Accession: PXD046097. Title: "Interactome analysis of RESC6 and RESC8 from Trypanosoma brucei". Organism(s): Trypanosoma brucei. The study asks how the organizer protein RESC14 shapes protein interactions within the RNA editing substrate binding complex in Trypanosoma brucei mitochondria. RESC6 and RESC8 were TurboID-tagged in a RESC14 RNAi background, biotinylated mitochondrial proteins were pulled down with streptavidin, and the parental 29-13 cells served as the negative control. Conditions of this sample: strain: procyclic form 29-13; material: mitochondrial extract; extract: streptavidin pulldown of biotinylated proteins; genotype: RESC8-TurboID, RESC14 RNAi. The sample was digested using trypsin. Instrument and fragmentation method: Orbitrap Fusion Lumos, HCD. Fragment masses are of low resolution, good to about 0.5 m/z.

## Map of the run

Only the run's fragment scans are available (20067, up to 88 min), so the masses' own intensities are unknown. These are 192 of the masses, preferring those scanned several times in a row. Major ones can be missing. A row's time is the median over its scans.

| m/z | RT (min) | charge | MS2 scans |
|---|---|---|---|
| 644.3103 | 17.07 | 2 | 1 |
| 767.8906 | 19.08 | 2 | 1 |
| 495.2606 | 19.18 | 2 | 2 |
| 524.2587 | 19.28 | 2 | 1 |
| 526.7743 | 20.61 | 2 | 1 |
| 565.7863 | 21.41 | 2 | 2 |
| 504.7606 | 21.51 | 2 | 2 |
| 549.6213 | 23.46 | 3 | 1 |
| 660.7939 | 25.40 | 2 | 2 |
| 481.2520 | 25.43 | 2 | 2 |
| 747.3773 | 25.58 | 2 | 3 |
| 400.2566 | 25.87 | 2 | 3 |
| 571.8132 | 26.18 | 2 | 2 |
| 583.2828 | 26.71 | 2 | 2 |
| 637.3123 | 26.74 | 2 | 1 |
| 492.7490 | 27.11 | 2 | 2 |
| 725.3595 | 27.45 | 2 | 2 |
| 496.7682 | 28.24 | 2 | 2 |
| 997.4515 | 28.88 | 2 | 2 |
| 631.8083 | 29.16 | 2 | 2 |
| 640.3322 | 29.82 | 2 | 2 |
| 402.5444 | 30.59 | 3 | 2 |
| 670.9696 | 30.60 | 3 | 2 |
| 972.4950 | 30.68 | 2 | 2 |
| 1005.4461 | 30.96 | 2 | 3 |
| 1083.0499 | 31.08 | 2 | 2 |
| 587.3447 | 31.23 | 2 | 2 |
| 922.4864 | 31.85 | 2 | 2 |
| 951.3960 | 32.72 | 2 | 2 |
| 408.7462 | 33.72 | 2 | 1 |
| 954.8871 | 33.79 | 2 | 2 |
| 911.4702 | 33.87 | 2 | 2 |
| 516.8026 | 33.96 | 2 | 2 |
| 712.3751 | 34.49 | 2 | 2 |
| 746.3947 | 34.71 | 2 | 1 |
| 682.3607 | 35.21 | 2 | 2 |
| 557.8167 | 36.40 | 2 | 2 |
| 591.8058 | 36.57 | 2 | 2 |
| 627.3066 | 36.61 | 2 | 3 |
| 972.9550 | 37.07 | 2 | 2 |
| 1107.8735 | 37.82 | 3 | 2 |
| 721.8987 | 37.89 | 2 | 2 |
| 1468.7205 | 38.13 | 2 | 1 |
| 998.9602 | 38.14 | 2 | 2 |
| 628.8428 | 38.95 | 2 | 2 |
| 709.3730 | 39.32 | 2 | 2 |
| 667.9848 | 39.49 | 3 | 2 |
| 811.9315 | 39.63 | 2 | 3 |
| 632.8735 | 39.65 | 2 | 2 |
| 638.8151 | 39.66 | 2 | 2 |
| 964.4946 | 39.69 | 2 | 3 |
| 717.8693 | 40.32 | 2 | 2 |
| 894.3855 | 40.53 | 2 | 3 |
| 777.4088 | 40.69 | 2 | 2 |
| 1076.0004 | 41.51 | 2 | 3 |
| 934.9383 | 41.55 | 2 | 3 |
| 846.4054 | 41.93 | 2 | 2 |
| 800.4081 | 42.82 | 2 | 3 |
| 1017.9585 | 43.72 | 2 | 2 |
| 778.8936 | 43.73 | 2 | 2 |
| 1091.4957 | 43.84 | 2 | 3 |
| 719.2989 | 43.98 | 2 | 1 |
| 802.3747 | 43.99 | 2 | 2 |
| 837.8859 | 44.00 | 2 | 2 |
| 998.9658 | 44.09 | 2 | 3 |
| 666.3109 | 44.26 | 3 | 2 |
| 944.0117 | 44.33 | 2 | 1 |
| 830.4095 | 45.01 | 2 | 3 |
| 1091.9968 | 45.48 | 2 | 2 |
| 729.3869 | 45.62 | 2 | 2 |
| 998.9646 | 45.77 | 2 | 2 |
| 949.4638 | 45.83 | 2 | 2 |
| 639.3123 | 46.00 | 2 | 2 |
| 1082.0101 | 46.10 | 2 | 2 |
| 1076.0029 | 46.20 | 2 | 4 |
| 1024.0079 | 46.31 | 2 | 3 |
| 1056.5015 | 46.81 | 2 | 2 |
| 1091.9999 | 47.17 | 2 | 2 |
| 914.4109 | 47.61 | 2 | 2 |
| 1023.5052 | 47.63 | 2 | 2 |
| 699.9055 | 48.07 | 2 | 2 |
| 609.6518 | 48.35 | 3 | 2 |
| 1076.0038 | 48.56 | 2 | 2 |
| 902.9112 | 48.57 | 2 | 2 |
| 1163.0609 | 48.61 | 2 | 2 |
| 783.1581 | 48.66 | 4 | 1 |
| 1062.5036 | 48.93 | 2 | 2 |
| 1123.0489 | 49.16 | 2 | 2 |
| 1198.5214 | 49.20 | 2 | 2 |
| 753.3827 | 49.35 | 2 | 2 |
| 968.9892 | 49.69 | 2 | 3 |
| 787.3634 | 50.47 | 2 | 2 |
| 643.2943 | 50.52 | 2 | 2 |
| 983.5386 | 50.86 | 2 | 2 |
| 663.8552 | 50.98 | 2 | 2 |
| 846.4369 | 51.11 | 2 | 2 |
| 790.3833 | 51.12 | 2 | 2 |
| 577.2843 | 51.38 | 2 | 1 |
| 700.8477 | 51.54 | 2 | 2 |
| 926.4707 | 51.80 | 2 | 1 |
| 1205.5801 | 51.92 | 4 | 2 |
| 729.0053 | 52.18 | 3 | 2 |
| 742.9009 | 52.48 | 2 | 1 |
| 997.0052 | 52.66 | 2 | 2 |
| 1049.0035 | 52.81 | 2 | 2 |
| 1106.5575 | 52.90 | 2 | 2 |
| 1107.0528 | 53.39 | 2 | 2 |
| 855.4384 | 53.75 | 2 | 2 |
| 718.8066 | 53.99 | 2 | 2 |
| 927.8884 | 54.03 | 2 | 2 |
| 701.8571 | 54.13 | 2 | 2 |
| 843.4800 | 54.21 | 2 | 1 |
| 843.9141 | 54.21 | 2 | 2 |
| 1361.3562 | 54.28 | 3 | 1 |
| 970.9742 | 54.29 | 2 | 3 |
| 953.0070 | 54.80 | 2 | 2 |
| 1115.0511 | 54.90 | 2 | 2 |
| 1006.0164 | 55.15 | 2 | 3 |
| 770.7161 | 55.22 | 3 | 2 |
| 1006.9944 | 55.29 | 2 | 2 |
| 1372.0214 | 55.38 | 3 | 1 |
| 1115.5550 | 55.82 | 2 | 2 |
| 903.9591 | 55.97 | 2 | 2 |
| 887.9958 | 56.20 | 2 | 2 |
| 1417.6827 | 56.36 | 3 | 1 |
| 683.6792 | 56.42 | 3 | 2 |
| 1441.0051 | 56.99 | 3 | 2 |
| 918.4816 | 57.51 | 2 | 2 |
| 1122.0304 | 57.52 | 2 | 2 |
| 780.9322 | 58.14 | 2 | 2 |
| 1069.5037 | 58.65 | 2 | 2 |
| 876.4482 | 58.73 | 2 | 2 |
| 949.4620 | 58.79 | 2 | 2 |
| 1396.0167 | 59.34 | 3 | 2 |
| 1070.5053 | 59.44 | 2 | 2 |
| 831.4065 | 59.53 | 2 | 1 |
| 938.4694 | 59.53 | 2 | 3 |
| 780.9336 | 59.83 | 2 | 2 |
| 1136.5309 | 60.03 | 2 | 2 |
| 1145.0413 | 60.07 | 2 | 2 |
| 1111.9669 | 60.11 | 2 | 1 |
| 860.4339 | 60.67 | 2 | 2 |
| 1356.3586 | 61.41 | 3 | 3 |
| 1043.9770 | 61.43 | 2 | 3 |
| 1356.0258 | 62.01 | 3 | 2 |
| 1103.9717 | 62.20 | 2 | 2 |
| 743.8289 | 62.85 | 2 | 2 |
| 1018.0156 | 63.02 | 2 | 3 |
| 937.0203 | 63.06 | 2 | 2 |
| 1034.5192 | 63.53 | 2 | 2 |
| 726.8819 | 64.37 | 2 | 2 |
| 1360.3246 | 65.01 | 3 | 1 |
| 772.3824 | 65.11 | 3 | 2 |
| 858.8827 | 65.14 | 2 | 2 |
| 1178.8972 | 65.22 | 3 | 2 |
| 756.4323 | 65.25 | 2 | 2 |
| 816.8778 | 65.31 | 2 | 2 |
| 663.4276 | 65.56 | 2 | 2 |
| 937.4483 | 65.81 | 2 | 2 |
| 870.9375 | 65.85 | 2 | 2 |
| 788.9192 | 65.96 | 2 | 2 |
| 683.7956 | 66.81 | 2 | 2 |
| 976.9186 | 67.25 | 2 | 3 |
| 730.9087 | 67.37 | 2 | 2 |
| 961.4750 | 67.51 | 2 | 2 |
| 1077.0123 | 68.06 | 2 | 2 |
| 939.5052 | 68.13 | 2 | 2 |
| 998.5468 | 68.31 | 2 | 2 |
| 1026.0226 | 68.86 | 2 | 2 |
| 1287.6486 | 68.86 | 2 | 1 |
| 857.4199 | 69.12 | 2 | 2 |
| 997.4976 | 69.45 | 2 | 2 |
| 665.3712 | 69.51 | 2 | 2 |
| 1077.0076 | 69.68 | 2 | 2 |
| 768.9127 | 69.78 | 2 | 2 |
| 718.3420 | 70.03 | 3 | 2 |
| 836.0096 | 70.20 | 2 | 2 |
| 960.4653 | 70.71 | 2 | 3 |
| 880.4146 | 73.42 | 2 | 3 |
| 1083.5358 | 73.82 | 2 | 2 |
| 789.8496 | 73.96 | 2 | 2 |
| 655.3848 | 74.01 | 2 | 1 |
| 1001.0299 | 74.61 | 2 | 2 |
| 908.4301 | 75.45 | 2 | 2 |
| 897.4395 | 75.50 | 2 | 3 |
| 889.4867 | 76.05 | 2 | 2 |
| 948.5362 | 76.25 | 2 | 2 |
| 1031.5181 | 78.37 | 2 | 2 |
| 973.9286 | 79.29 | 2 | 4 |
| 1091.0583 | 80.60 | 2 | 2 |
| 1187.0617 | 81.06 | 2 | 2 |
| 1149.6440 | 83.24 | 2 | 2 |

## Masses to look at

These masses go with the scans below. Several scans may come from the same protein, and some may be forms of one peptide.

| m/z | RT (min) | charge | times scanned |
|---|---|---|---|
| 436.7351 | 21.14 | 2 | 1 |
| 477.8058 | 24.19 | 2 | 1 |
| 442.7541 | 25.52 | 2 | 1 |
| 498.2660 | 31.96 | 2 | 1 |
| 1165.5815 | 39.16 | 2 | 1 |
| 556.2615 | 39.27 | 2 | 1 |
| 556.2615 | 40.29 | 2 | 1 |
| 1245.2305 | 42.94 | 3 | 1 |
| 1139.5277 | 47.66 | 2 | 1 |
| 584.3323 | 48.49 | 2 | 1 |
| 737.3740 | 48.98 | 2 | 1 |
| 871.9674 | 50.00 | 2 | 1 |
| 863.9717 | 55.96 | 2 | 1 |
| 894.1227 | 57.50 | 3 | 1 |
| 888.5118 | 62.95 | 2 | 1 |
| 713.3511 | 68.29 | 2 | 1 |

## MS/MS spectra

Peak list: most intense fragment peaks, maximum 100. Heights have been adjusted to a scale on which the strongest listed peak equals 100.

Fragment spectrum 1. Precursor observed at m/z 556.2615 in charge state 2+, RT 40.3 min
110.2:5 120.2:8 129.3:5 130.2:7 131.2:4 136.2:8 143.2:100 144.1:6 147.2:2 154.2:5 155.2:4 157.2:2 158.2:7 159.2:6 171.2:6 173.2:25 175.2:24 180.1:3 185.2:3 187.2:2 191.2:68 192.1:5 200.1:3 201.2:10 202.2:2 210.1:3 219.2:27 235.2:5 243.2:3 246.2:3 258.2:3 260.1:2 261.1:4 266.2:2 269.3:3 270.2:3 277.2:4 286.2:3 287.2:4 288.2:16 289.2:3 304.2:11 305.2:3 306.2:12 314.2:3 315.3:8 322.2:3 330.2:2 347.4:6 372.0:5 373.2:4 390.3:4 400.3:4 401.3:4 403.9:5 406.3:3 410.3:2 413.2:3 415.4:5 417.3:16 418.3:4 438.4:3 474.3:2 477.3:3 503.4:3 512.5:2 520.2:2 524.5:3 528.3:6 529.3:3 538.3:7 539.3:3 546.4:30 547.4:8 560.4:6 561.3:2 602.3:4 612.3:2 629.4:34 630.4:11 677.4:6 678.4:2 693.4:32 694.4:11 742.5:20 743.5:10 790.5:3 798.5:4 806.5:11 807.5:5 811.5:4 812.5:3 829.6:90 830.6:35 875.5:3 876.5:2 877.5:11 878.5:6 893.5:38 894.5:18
Identified fragments: 175.2 (y(1)+), 304.2 (y(2)+), 417.3 (y(3)+), 546.4 (y(4)+), 693.4 (y(5)+), 806.5 (y(6)+), 893.5 (y(7)+), 219.2 (b(2)+), 306.2 (b(3)+), 157.2 (y(1)-H2O+), 158.2 (y(1)-NH3+), 286.2 (y(2)-H2O+), 287.2 (y(2)-NH3+), 400.3 (y(3)-NH3+), 528.3 (y(4)-H2O+), 201.2 (b(2)-H2O+), 288.2 (b(3)-H2O+), 401.3 (b(4)-H2O+), 677.4 (b(6)-H2O+), 191.2 (a(2)+), 418.3 (y(3)+ isotope), 678.4 (b(6)-H2O+ isotope), 694.4 (y(5)+ isotope), 807.5 (y(6)+ isotope), 894.5 (y(7)+ isotope)
ID: SMSLM[Oxidation]EIER, confident
Protein: RNA-editing substrate-binding complex 8 protein HEAT repeats domain-containing protein (Tb10.6k15.0150, Q389W4)

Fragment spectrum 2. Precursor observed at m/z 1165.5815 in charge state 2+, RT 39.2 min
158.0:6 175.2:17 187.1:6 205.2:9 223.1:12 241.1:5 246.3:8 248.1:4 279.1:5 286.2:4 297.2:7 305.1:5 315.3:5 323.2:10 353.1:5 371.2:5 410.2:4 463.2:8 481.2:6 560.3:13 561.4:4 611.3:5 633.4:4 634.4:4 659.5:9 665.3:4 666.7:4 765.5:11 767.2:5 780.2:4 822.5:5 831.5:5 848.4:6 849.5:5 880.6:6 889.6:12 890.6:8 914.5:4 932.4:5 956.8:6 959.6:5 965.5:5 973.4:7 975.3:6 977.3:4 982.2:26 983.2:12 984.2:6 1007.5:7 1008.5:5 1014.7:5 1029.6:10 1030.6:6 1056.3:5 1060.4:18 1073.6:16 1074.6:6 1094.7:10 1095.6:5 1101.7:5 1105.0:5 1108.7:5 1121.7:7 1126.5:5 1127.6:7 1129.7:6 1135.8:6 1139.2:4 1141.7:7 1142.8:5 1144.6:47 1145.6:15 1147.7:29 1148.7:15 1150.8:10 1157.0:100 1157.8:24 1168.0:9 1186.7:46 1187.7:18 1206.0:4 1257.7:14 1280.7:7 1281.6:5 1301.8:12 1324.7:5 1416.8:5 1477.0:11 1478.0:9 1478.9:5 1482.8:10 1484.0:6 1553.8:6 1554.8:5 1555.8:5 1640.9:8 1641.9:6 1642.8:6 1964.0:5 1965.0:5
Identified fragments: 175.2 (y(1)+), 633.4 (y(6)+), 848.4 (y(8)+), 1073.6 (y(10)+), 1186.7 (y(11)+), 1301.8 (y(12)+), 1416.8 (y(13)+), 1060.4 (y(19)++), 1108.7 (y(20)++), 560.3 (b(5)+), 659.5 (b(6)+), 914.5 (b(8)+), 1029.6 (b(9)+), 1144.6 (b(10)+), 1257.7 (b(11)+), 1482.8 (b(13)+), 286.2 (y(2)-NH3+), 831.5 (y(8)-NH3+), 1127.6 (b(10)-NH3+), 1157.0 (prec-H2O++), 561.4 (b(5)+ isotope), 1030.6 (b(9)+ isotope), 1074.6 (y(10)+ isotope), 1145.6 (b(10)+ isotope), 1187.7 (y(11)+ isotope), 1484.0 (b(13)+ isotope)
ID: NPSNFVVRDDLPQSQGSSVQR, confident
Protein: Acyl-CoA oxidase C-terminal domain-containing protein (30M24.70, Q586U0)

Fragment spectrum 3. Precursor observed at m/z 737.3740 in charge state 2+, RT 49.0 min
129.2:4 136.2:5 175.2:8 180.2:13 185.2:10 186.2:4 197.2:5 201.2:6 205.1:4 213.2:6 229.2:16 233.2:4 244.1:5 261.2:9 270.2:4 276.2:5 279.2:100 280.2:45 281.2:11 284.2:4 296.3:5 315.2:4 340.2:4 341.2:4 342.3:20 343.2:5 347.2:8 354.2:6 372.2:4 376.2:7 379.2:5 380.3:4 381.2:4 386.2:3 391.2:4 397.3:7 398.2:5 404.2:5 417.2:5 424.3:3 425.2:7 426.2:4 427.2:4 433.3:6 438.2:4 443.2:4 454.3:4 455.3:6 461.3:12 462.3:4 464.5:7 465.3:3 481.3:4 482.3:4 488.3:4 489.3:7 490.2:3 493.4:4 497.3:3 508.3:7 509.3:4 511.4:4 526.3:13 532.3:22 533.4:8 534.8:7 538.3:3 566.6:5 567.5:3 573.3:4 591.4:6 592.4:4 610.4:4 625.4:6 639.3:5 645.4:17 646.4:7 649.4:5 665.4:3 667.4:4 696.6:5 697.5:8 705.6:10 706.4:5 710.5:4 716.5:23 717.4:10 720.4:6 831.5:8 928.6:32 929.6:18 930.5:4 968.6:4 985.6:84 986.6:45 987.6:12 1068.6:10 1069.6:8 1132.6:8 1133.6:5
Identified fragments: 175.2 (y(1)+), 276.2 (y(2)+), 347.2 (y(3)+), 461.3 (y(4)+), 532.3 (y(5)+), 645.4 (y(6)+), 716.5 (y(7)+), 831.5 (y(8)+), 928.6 (y(9)+), 985.6 (y(10)+), 1132.6 (y(11)+), 229.2 (b(2)+), 342.3 (b(3)+), 489.3 (b(4)+), 968.6 (y(10)-NH3+), 625.4 (b(6)-H2O+), 201.2 (a(2)+), 462.3 (y(4)+ isotope), 533.4 (y(5)+ isotope), 646.4 (y(6)+ isotope), 717.4 (y(7)+ isotope), 929.6 (y(9)+ isotope), 986.6 (y(10)+ isotope), 1133.6 (y(11)+ isotope)
ID: LDLM[Oxidation]GPDALANATR, confident
Protein: RNA-editing substrate-binding complex 8 protein HEAT repeats domain-containing protein (Tb10.6k15.0150, Q389W4)

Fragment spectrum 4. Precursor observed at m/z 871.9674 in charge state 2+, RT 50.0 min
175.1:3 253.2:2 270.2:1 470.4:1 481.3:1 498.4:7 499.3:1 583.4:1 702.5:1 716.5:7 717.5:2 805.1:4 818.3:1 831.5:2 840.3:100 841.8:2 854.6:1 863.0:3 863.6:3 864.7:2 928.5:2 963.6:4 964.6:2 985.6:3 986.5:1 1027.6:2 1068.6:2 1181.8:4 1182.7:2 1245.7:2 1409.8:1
Compared with scan 3, the neutral mass is about 269.19 Da heavier. Shared peaks include scan 3's y(1)+, y(7)+, y(8)+ and y(10)+. Shifted by that mass: that scan's b(2)+ to 498.4 (b(4)+ here).
Identified fragments: 175.1 (y(1)+), 716.5 (y(7)+), 831.5 (y(8)+), 985.6 (y(10)+), 498.4 (b(4)+), 1027.6 (b(9)+), 253.2 (b(2)-NH3+), 481.3 (b(4)-NH3+), 863.0 (prec-H2O++), 499.3 (b(4)+ isotope), 717.5 (y(7)+ isotope), 986.5 (y(10)+ isotope)
ID: LRLDLM[Oxidation]GPDALANATR, fairly confident
Protein: RNA-editing substrate-binding complex 8 protein HEAT repeats domain-containing protein (Tb10.6k15.0150, Q389W4)

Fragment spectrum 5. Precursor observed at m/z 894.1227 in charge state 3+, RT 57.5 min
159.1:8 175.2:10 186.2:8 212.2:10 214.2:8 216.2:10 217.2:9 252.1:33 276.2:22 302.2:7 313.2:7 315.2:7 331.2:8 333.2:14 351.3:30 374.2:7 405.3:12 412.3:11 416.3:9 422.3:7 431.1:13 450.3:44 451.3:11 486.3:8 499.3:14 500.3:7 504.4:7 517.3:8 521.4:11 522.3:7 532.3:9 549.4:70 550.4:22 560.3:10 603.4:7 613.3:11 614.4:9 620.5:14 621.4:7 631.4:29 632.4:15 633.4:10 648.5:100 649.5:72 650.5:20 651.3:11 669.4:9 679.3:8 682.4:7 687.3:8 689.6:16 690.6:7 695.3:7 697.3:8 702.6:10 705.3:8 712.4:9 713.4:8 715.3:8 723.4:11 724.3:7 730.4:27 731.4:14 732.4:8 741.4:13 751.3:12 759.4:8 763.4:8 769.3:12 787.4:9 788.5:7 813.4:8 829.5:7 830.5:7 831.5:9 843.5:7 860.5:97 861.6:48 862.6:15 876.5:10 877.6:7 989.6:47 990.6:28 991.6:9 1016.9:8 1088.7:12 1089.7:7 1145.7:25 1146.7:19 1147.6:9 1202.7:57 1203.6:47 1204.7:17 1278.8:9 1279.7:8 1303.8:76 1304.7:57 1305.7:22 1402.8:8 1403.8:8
Identified fragments: 175.2 (y(1)+), 276.2 (y(2)+), 405.3 (y(3)+), 649.5 (y(5)+), 763.4 (y(6)+), 860.5 (y(7)+), 431.1 (y(7)++), 989.6 (y(8)+), 1088.7 (y(9)+), 1145.7 (y(10)+), 1202.7 (y(11)+), 1303.8 (y(12)+), 1402.8 (y(13)+), 252.1 (b(2)+), 351.3 (b(3)+), 450.3 (b(4)+), 549.4 (b(5)+), 648.5 (b(6)+), 1278.8 (b(13)+), 689.6 (b(14)++), 843.5 (y(7)-NH3+), 333.2 (b(3)-H2O+), 422.3 (a(4)+), 521.4 (a(5)+), 620.5 (a(6)+), 532.3 (b(11)++ or b(5)-NH3+), 451.3 (b(4)+ isotope), 550.4 (b(5)+ isotope), 650.5 (y(5)+ isotope), 861.6 (y(7)+ isotope), 990.6 (y(8)+ isotope), 1089.7 (y(9)+ isotope), 1203.6 (y(11)+ isotope), 1279.7 (b(13)+ isotope), 1304.7 (y(12)+ isotope), 1403.8 (y(13)+ isotope)
ID: HNVVVVPFGGGTNVTGGVEPNPFETR, confident
Protein: Alkyldihydroxyacetonephosphate synthase (O97157)

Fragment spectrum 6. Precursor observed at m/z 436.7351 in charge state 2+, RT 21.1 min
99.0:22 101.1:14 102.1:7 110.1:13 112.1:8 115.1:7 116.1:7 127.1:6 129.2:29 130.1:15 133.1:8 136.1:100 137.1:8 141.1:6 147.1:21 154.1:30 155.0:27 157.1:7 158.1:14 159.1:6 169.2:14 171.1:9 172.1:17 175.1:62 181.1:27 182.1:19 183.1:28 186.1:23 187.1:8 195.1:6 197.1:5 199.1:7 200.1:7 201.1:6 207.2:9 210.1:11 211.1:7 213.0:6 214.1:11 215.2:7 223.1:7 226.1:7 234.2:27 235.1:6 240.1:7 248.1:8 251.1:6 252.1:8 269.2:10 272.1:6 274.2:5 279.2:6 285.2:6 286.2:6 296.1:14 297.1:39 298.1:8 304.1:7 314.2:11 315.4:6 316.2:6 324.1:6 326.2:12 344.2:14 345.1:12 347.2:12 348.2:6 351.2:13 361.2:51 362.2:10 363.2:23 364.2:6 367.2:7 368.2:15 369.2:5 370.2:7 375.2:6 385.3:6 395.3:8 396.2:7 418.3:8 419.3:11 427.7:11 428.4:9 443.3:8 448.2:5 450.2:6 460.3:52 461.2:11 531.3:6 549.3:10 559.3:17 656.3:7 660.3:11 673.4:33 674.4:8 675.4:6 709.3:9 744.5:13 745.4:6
Identified fragments: 175.1 (y(1)+), 304.1 (y(2)+), 361.2 (y(3)+), 460.3 (y(4)+), 559.3 (y(5)+), 673.4 (y(6)+), 744.5 (y(7)+), 314.2 (b(3)+), 158.1 (y(1)-NH3+), 344.2 (y(3)-NH3+), 443.3 (y(4)-NH3+), 656.3 (y(6)-NH3+), 183.1 (b(2)-NH3+), 296.1 (b(3)-H2O+), 297.1 (b(3)-NH3+), 395.3 (b(4)-H2O+), 101.1 (a(1)+), 172.1 (a(2)+), 427.7 (prec-H2O++), 362.2 (y(3)+ isotope), 461.2 (y(4)+ isotope), 674.4 (y(6)+ isotope), 745.4 (y(7)+ isotope)
ID: QANVVGER, confident
Protein: Large ribosomal subunit protein uL15/eL18 domain-containing protein (Tb05.6E7.1030, Q57U68)

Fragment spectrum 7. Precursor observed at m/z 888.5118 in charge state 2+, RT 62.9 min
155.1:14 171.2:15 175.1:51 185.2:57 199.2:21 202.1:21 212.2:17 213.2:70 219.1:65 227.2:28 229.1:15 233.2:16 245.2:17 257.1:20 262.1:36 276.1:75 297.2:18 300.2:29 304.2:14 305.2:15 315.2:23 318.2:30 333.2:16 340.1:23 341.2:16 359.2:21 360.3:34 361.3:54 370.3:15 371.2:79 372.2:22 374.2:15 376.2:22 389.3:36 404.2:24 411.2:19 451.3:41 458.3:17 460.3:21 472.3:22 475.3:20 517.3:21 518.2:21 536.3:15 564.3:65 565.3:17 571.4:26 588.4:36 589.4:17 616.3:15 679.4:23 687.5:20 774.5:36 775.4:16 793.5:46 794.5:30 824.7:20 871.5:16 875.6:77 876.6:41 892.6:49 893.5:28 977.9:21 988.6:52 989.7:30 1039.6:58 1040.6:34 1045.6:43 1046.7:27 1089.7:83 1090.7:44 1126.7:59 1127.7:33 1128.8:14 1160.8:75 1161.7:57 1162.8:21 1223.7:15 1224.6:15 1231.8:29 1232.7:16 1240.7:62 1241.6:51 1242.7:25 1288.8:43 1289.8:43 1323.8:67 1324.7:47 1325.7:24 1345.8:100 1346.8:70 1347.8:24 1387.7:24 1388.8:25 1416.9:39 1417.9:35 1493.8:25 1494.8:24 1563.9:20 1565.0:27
Identified fragments: 175.1 (y(1)+), 276.1 (y(2)+), 389.3 (y(3)+), 460.3 (y(4)+), 588.4 (y(5)+), 774.5 (y(7)+), 875.6 (y(8)+), 988.6 (y(9)+), 1089.7 (y(10)+), 1160.8 (y(11)+), 1231.8 (y(12)+), 1288.8 (y(13)+), 1345.8 (y(14)+), 1416.9 (y(15)+), 1563.9 (y(16)+), 213.2 (b(2)+), 360.3 (b(3)+), 1387.7 (b(15)+), 571.4 (y(5)-NH3+), 185.2 (a(2)+), 517.3 (a(6)+), 616.3 (b(7)+ or y(12)++), 687.5 (y(6)+ or b(8)+), 589.4 (y(5)+ isotope), 775.4 (y(7)+ isotope), 876.6 (y(8)+ isotope), 989.7 (y(9)+ isotope), 1090.7 (y(10)+ isotope), 1161.7 (y(11)+ isotope), 1232.7 (y(12)+ isotope), 1289.8 (y(13)+ isotope), 1346.8 (y(14)+ isotope), 1388.8 (b(15)+ isotope), 1417.9 (y(15)+ isotope)
ID: LVFAGGAATLTSVQALTR, confident
Protein: Acyl-CoA oxidase C-terminal domain-containing protein (30M24.70, Q586U0)

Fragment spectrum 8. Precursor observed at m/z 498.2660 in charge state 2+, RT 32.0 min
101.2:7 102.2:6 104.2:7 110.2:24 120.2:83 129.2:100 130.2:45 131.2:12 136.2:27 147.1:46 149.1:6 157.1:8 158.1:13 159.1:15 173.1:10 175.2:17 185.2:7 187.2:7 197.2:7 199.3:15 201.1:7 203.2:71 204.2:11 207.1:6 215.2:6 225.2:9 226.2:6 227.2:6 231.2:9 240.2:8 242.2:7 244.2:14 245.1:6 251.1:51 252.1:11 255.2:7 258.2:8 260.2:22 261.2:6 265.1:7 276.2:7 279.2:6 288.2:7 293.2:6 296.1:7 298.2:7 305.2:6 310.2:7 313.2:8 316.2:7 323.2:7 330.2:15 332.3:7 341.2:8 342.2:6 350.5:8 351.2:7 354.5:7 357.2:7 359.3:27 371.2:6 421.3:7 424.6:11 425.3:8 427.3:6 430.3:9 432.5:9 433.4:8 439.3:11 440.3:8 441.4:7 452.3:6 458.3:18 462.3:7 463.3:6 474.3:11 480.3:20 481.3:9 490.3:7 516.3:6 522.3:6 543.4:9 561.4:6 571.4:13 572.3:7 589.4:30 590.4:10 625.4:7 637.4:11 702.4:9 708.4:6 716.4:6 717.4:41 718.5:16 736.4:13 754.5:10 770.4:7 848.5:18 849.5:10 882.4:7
Identified fragments: 147.1 (y(1)+), 260.2 (y(2)+), 359.3 (y(3)+), 474.3 (y(4)+), 589.4 (y(5)+), 717.4 (y(6)+), 848.5 (y(7)+), 279.2 (b(2)+), 522.3 (b(4)+), 637.4 (b(5)+), 736.4 (b(6)+), 129.2 (y(1)-H2O+), 242.2 (y(2)-H2O+), 341.2 (y(3)-H2O+), 571.4 (y(5)-H2O+), 251.1 (a(2)+), 708.4 (a(6)+), 104.2 (immonium M), 590.4 (y(5)+ isotope), 718.5 (y(6)+ isotope)
ID: FMKDDVLK, confident
Protein: Alkyldihydroxyacetonephosphate synthase (O97157)

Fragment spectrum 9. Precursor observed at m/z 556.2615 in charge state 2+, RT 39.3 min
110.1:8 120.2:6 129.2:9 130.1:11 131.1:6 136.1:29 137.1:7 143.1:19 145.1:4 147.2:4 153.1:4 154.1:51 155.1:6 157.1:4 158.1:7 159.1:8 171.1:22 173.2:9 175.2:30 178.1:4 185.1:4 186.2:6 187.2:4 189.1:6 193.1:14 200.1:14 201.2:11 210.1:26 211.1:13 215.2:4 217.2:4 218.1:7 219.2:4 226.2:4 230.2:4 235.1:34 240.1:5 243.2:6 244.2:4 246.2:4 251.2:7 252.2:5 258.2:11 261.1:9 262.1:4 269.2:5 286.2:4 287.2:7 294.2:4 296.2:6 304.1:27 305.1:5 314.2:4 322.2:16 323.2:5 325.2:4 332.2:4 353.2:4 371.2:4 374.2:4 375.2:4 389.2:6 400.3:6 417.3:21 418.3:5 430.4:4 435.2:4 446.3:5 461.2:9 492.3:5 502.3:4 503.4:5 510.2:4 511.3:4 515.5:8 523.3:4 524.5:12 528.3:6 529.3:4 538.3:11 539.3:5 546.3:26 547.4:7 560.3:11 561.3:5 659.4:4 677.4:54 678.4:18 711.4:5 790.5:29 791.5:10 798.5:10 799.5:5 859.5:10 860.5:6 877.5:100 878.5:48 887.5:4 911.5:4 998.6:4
Same precursor as scan 1. A modification may sit on another residue here, which would move the fragments between the two sites. Shared peaks include scan 1's y(1)+, y(3)+ and y(4)+.
Identified fragments: 175.2 (y(1)+), 417.3 (y(3)+), 546.3 (y(4)+), 677.4 (y(5)+), 790.5 (y(6)+), 877.5 (y(7)+), 235.1 (b(2)+), 322.2 (b(3)+), 435.2 (b(4)+), 157.1 (y(1)-H2O+), 158.1 (y(1)-NH3+), 286.2 (y(2)-H2O+), 287.2 (y(2)-NH3+), 400.3 (y(3)-NH3+), 528.3 (y(4)-H2O+), 659.4 (y(5)-H2O+), 859.5 (y(7)-H2O+), 217.2 (b(2)-H2O+), 294.2 (a(3)+), 538.3 (a(5)+), 304.1 (b(3)-H2O+ or y(2)+), 418.3 (y(3)+ isotope), 678.4 (y(5)+ isotope), 791.5 (y(6)+ isotope), 878.5 (y(7)+ isotope)
ID: SM[Oxidation]SLMEIER, confident
Protein: RNA-editing substrate-binding complex 8 protein HEAT repeats domain-containing protein (Tb10.6k15.0150, Q389W4)

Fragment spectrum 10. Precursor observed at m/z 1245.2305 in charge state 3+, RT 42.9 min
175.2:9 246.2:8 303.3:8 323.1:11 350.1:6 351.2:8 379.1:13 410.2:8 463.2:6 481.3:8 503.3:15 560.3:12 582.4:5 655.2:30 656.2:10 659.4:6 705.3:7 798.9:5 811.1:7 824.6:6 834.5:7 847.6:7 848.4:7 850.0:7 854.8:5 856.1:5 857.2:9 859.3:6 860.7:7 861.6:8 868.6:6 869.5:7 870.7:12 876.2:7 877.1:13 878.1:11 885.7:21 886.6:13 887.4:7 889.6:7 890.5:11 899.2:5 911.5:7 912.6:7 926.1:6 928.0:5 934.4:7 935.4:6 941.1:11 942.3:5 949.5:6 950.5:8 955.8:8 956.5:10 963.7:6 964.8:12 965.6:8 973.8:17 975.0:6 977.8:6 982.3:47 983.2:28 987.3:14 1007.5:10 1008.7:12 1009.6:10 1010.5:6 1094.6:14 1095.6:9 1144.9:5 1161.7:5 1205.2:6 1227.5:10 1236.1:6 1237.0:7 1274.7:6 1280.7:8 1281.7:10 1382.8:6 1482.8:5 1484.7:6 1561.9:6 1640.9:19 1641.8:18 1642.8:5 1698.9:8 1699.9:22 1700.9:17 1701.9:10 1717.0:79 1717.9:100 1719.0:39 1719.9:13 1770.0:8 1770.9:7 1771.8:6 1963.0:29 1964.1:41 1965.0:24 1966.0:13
Identified fragments: -
ID: unassigned

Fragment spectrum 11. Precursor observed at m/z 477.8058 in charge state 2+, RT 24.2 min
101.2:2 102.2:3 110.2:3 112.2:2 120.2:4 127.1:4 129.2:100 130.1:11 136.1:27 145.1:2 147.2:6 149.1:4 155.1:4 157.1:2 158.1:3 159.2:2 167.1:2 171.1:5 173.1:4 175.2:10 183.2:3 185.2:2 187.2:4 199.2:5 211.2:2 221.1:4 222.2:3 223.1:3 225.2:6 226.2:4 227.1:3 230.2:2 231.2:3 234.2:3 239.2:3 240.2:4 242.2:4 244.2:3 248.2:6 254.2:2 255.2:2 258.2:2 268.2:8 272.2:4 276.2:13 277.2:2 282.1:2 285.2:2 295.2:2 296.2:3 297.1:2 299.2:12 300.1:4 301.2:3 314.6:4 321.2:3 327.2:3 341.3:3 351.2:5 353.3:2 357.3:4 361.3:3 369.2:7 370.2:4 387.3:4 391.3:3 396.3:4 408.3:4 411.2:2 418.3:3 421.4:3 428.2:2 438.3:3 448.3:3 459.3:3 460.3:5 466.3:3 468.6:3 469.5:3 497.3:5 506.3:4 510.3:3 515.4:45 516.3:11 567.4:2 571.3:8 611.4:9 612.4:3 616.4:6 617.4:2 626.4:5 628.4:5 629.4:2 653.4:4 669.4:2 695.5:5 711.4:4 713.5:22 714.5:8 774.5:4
Identified fragments: 147.2 (y(1)+), 248.2 (y(2)+), 361.3 (y(3)+), 418.3 (y(4)+), 515.4 (y(5)+), 616.4 (y(6)+), 713.5 (y(7)+), 242.2 (b(2)+), 129.2 (y(1)-H2O+), 230.2 (y(2)-H2O+), 497.3 (y(5)-H2O+), 695.5 (y(7)-H2O+), 225.2 (b(2)-NH3+), 321.2 (b(3)-H2O+), 516.3 (y(5)+ isotope), 617.4 (y(6)+ isotope), 714.5 (y(7)+ isotope)
ID: IKPTPGLTK, confident
Protein: Alkyldihydroxyacetonephosphate synthase (O97157)

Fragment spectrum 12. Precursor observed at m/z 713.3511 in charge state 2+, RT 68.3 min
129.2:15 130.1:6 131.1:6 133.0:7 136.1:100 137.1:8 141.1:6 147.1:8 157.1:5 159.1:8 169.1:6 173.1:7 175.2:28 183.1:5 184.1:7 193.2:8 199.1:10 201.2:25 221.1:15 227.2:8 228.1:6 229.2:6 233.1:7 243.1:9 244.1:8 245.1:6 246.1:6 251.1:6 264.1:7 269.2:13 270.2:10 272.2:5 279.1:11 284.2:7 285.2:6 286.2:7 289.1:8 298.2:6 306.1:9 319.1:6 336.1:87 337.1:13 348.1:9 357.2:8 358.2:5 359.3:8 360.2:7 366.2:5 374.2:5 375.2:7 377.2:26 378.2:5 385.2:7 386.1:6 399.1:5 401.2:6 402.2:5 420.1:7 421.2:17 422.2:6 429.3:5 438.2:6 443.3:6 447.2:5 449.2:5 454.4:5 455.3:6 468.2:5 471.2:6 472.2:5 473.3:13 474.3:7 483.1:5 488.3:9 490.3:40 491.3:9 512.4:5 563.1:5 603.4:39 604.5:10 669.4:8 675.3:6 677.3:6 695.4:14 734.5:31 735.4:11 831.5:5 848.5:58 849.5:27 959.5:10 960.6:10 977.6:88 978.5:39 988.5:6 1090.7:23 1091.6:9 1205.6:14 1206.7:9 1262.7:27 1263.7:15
Identified fragments: 175.2 (y(1)+), 306.1 (y(2)+), 377.2 (y(3)+), 490.3 (y(4)+), 603.4 (y(5)+), 734.5 (y(6)+), 848.5 (y(7)+), 977.6 (y(8)+), 1090.7 (y(9)+), 1205.6 (y(10)+), 1262.7 (y(11)+), 221.1 (b(2)+), 336.1 (b(3)+), 449.2 (b(4)+), 157.1 (y(1)-H2O+), 289.1 (y(2)-NH3+), 359.3 (y(3)-H2O+), 473.3 (y(4)-NH3+), 831.5 (y(7)-NH3+), 959.5 (y(8)-H2O+), 675.3 (b(6)-NH3+), 193.2 (a(2)+), 421.2 (a(4)+), 378.2 (y(3)+ isotope), 491.3 (y(4)+ isotope), 604.5 (y(5)+ isotope), 735.4 (y(6)+ isotope), 849.5 (y(7)+ isotope), 978.5 (y(8)+ isotope), 1091.6 (y(9)+ isotope), 1206.7 (y(10)+ isotope), 1263.7 (y(11)+ isotope)
ID: YGDIENMILAMR, confident
Protein: Alkyldihydroxyacetonephosphate synthase (O97157)

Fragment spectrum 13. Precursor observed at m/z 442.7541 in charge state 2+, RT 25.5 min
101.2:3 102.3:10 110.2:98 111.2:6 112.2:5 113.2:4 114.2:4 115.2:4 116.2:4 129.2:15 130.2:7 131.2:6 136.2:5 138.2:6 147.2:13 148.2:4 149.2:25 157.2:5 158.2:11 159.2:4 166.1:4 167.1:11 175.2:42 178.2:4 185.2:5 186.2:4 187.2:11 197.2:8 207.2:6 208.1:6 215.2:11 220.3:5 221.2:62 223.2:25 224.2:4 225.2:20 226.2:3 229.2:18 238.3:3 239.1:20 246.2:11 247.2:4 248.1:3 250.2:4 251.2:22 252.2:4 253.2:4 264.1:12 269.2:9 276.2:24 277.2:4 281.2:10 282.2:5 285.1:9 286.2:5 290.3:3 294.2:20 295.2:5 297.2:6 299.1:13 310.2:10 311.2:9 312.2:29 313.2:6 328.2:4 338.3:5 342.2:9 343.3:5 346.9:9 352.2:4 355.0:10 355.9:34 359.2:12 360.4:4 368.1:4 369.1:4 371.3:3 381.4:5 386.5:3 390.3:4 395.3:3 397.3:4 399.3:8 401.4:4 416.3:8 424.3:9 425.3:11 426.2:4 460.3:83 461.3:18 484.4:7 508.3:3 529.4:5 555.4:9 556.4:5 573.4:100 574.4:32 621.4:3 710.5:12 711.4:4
Identified fragments: 175.2 (y(1)+), 246.2 (y(2)+), 359.2 (y(3)+), 460.3 (y(4)+), 573.4 (y(5)+), 710.5 (y(6)+), 312.2 (b(3)+), 425.3 (b(4)+), 158.2 (y(1)-NH3+), 229.2 (y(2)-NH3+), 342.2 (y(3)-NH3+), 555.4 (y(5)-H2O+), 294.2 (b(3)-H2O+), 508.3 (b(5)-H2O+), 621.4 (b(6)-H2O+), 147.2 (a(2)+), 355.9 (y(6)++ or b(7)++), 110.2 (immonium H), 360.4 (y(3)+ isotope), 426.2 (b(4)+ isotope), 461.3 (y(4)+ isotope), 574.4 (y(5)+ isotope), 711.4 (y(6)+ isotope)
ID: SSHLTLAR, confident
Protein: Uncharacterized protein (Tb09.211.1940, Q38DW0)

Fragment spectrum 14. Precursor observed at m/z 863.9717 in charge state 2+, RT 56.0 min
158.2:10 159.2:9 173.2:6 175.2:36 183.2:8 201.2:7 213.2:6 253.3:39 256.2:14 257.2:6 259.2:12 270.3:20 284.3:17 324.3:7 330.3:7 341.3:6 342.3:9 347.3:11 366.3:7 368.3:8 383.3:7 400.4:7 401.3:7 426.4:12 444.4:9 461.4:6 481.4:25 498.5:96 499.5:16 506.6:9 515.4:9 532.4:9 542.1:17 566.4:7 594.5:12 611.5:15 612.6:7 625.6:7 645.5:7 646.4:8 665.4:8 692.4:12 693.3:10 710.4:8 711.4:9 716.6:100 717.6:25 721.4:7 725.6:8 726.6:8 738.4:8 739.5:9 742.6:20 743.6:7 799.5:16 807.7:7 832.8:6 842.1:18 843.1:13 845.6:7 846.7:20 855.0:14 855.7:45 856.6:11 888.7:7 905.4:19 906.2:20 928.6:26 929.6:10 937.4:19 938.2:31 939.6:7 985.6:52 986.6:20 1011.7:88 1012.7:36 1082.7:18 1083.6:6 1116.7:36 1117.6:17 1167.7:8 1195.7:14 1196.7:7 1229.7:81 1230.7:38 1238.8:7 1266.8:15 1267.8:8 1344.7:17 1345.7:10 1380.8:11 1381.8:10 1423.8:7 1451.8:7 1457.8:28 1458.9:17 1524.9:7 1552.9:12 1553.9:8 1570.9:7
Against scan 4, this peptide measures about 15.99 Da lighter. Recurring here: that scan's b(4)+, y(1)+, y(7)+ and y(10)+. Moved by the same mass: scan 4's b(9)+ to 1011.7.
Identified fragments: 175.2 (y(1)+), 347.3 (y(3)+), 461.4 (y(4)+), 532.4 (y(5)+), 645.5 (y(6)+), 716.6 (y(7)+), 928.6 (y(9)+), 985.6 (y(10)+), 1116.7 (y(11)+), 1229.7 (y(12)+), 1344.7 (y(13)+), 1457.8 (y(14)+), 807.7 (y(15)++), 270.3 (b(2)+), 383.3 (b(3)+), 498.5 (b(4)+), 611.5 (b(5)+), 742.6 (b(6)+), 799.5 (b(7)+), 1011.7 (b(9)+), 506.6 (b(9)++), 1082.7 (b(10)+), 542.1 (b(10)++), 1195.7 (b(11)+), 1266.8 (b(12)+), 1380.8 (b(13)+), 1451.8 (b(14)+), 726.6 (b(14)++), 1552.9 (b(15)+), 158.2 (y(1)-NH3+), 259.2 (y(2)-NH3+), 330.3 (y(3)-NH3+), 444.4 (y(4)-NH3+), 515.4 (y(5)-NH3+), 253.3 (b(2)-NH3+), 366.3 (b(3)-NH3+), 481.4 (b(4)-NH3+), 594.5 (b(5)-NH3+), 725.6 (b(6)-NH3+), 1167.7 (a(11)+), 1238.8 (a(12)+), 1423.8 (a(14)+), 1524.9 (a(15)+), 855.0 (prec-H2O++), 499.5 (b(4)+ isotope), 612.6 (b(5)+ isotope), 717.6 (y(7)+ isotope), 743.6 (b(6)+ isotope), 929.6 (y(9)+ isotope), 986.6 (y(10)+ isotope), 1012.7 (b(9)+ isotope), 1083.6 (b(10)+ isotope), 1117.6 (y(11)+ isotope), 1196.7 (b(11)+ isotope), 1230.7 (y(12)+ isotope), 1267.8 (b(12)+ isotope), 1345.7 (y(13)+ isotope), 1381.8 (b(13)+ isotope), 1458.9 (y(14)+ isotope), 1553.9 (b(15)+ isotope)
ID: LRLDLMGPDALANATR, confident
Protein: RNA-editing substrate-binding complex 8 protein HEAT repeats domain-containing protein (Tb10.6k15.0150, Q389W4)

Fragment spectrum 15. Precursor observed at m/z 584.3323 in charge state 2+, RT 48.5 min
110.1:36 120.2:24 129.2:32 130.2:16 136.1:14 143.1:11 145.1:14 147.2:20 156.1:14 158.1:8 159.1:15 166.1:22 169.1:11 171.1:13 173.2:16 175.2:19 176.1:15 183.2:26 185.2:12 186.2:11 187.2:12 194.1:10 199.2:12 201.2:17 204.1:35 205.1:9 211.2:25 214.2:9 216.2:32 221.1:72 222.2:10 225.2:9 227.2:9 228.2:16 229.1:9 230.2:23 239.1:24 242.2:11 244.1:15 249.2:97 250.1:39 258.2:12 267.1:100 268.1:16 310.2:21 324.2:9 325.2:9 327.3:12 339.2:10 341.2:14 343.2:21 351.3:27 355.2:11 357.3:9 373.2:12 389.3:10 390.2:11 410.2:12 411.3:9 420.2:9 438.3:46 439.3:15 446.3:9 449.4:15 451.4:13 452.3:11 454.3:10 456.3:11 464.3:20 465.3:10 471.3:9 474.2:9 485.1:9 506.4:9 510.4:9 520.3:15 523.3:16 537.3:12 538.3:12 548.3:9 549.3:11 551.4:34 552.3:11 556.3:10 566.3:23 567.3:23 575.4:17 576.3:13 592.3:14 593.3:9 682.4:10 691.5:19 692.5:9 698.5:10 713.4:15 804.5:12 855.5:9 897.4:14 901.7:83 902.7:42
Identified fragments: 147.2 (y(1)+), 204.1 (y(2)+), 351.3 (y(3)+), 464.3 (y(4)+), 592.3 (y(5)+), 691.5 (y(6)+), 804.5 (y(7)+), 901.7 (y(8)+), 267.1 (b(2)+), 129.2 (y(1)-H2O+), 187.2 (y(2)-NH3+), 446.3 (y(4)-H2O+), 249.2 (b(2)-H2O+), 239.1 (a(2)+), 110.1 (immonium H), 120.2 (immonium F), 692.5 (y(6)+ isotope), 902.7 (y(8)+ isotope)
ID: EHPLVQLFGK, confident
Protein: RNA-editing substrate-binding complex 8 protein HEAT repeats domain-containing protein (Tb10.6k15.0150, Q389W4)

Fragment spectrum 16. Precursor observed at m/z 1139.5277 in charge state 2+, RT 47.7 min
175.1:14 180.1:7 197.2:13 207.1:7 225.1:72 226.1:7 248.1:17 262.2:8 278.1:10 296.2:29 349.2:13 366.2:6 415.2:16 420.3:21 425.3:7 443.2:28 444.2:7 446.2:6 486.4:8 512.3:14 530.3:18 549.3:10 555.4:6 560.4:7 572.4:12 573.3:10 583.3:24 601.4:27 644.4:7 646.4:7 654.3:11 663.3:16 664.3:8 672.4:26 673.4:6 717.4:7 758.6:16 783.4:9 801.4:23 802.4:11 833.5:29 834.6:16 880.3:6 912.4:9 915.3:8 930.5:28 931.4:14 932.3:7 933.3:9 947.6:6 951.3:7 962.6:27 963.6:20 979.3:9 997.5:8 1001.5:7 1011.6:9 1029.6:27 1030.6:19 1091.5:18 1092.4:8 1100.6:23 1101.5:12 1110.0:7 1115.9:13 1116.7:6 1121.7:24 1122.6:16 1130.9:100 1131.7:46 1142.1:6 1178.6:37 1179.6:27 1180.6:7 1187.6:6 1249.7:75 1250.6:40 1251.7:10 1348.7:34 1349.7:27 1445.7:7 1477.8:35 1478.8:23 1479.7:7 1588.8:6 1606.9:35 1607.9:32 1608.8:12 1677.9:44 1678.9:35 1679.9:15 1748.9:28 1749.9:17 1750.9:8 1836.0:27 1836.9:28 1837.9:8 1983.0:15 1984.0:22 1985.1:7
Identified fragments: 175.1 (y(1)+), 262.2 (y(2)+), 349.2 (y(3)+), 420.3 (y(4)+), 549.3 (y(5)+), 663.3 (y(6)+), 833.5 (y(8)+), 962.6 (y(9)+), 1091.5 (y(10)+), 1178.6 (y(11)+), 1249.7 (y(12)+), 1348.7 (y(13)+), 1477.8 (y(14)+), 1606.9 (y(15)+), 1677.9 (y(16)+), 1748.9 (y(17)+), 1836.0 (y(18)+), 1983.0 (y(19)+), 225.1 (b(2)+), 296.2 (b(3)+), 443.2 (b(4)+), 530.3 (b(5)+), 601.4 (b(6)+), 672.4 (b(7)+), 801.4 (b(8)+), 930.5 (b(9)+), 1029.6 (b(10)+), 1100.6 (b(11)+), 1187.6 (b(12)+), 1445.7 (b(14)+), 646.4 (y(6)-NH3+), 758.6 (y(7)-H2O+), 1588.8 (y(15)-H2O+), 207.1 (b(2)-H2O+), 278.1 (b(3)-H2O+), 425.3 (b(4)-H2O+), 512.3 (b(5)-H2O+), 583.3 (b(6)-H2O+), 654.3 (b(7)-H2O+), 783.4 (b(8)-H2O+), 912.4 (b(9)-H2O+), 1011.6 (b(10)-H2O+), 197.2 (a(2)+), 415.2 (a(4)+), 644.4 (a(7)+), 1001.5 (a(10)+), 1130.9 (prec-H2O++), 444.2 (b(4)+ isotope), 664.3 (y(6)+ isotope), 673.4 (b(7)+ isotope), 802.4 (b(8)+ isotope), 834.6 (y(8)+ isotope), 931.4 (b(9)+ isotope), 963.6 (y(9)+ isotope), 1030.6 (b(10)+ isotope), 1092.4 (y(10)+ isotope), 1101.5 (b(11)+ isotope), 1179.6 (y(11)+ isotope), 1250.6 (y(12)+ isotope), 1349.7 (y(13)+ isotope), 1478.8 (y(14)+ isotope), 1607.9 (y(15)+ isotope), 1678.9 (y(16)+ isotope), 1749.9 (y(17)+ isotope), 1836.9 (y(18)+ isotope), 1984.0 (y(19)+ isotope)
ID: HSAFSAAEEVASEEGLNEASSR, fairly confident
Protein: Uncharacterized protein (Tb09.211.1940, Q38DW0)

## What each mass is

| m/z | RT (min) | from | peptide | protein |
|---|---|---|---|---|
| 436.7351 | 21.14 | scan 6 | QANVVGER | Large ribosomal subunit protein uL15/eL18 domain-containing protein (Q57U68) |
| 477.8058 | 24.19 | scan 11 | IKPTPGLTK | Alkyldihydroxyacetonephosphate synthase (O97157) |
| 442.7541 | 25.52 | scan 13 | SSHLTLAR | Uncharacterized protein (Q38DW0) |
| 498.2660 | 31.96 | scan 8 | FMKDDVLK | Alkyldihydroxyacetonephosphate synthase (O97157) |
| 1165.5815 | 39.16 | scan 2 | NPSNFVVRDDLPQSQGSSVQR | 30M24.70 |
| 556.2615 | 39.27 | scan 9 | SM[Oxidation]SLMEIER | RNA-editing substrate-binding complex 8 protein HEAT repeats domain-containing protein (Q389W4) |
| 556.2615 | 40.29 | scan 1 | SMSLM[Oxidation]EIER | RNA-editing substrate-binding complex 8 protein HEAT repeats domain-containing protein (Q389W4) |
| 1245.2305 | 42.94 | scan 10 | unknown | - |
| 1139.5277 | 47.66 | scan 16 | HSAFSAAEEVASEEGLNEASSR | Uncharacterized protein (Q38DW0) |
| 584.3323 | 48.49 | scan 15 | EHPLVQLFGK | RNA-editing substrate-binding complex 8 protein HEAT repeats domain-containing protein (Q389W4) |
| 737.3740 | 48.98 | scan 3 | LDLM[Oxidation]GPDALANATR | RNA-editing substrate-binding complex 8 protein HEAT repeats domain-containing protein (Q389W4) |
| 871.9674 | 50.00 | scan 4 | LRLDLM[Oxidation]GPDALANATR | RNA-editing substrate-binding complex 8 protein HEAT repeats domain-containing protein (Q389W4) |
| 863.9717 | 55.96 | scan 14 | LRLDLMGPDALANATR | RNA-editing substrate-binding complex 8 protein HEAT repeats domain-containing protein (Q389W4) |
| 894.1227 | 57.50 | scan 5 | HNVVVVPFGGGTNVTGGVEPNPFETR | Alkyldihydroxyacetonephosphate synthase (O97157) |
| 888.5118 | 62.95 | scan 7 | LVFAGGAATLTSVQALTR | 30M24.70 |
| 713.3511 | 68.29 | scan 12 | YGDIENMILAMR | Alkyldihydroxyacetonephosphate synthase (O97157) |

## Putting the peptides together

- Scans 1, 3, 4, 9, 14 and 15: 4 peptides of RNA-editing substrate-binding complex 8 protein HEAT repeats domain-containing protein (Tb10.6k15.0150, Q389W4). These scans cover residues 391-400, 404-419 and 481-489 of its 545 residues.
- Scans 2 and 7: 2 peptides of Acyl-CoA oxidase C-terminal domain-containing protein (30M24.70, Q586U0). These scans cover residues 95-115 and 314-331 of its 728 residues.
- Scans 5, 8, 11 and 12: 4 peptides of Alkyldihydroxyacetonephosphate synthase (O97157). These scans cover residues 48-55, 62-70, 152-177 and 251-262 of its 613 residues.
- Scans 13 and 16: 2 peptides of Uncharacterized protein (Tb09.211.1940, Q38DW0). These scans cover residues 74-81 and 128-149 of its 168 residues.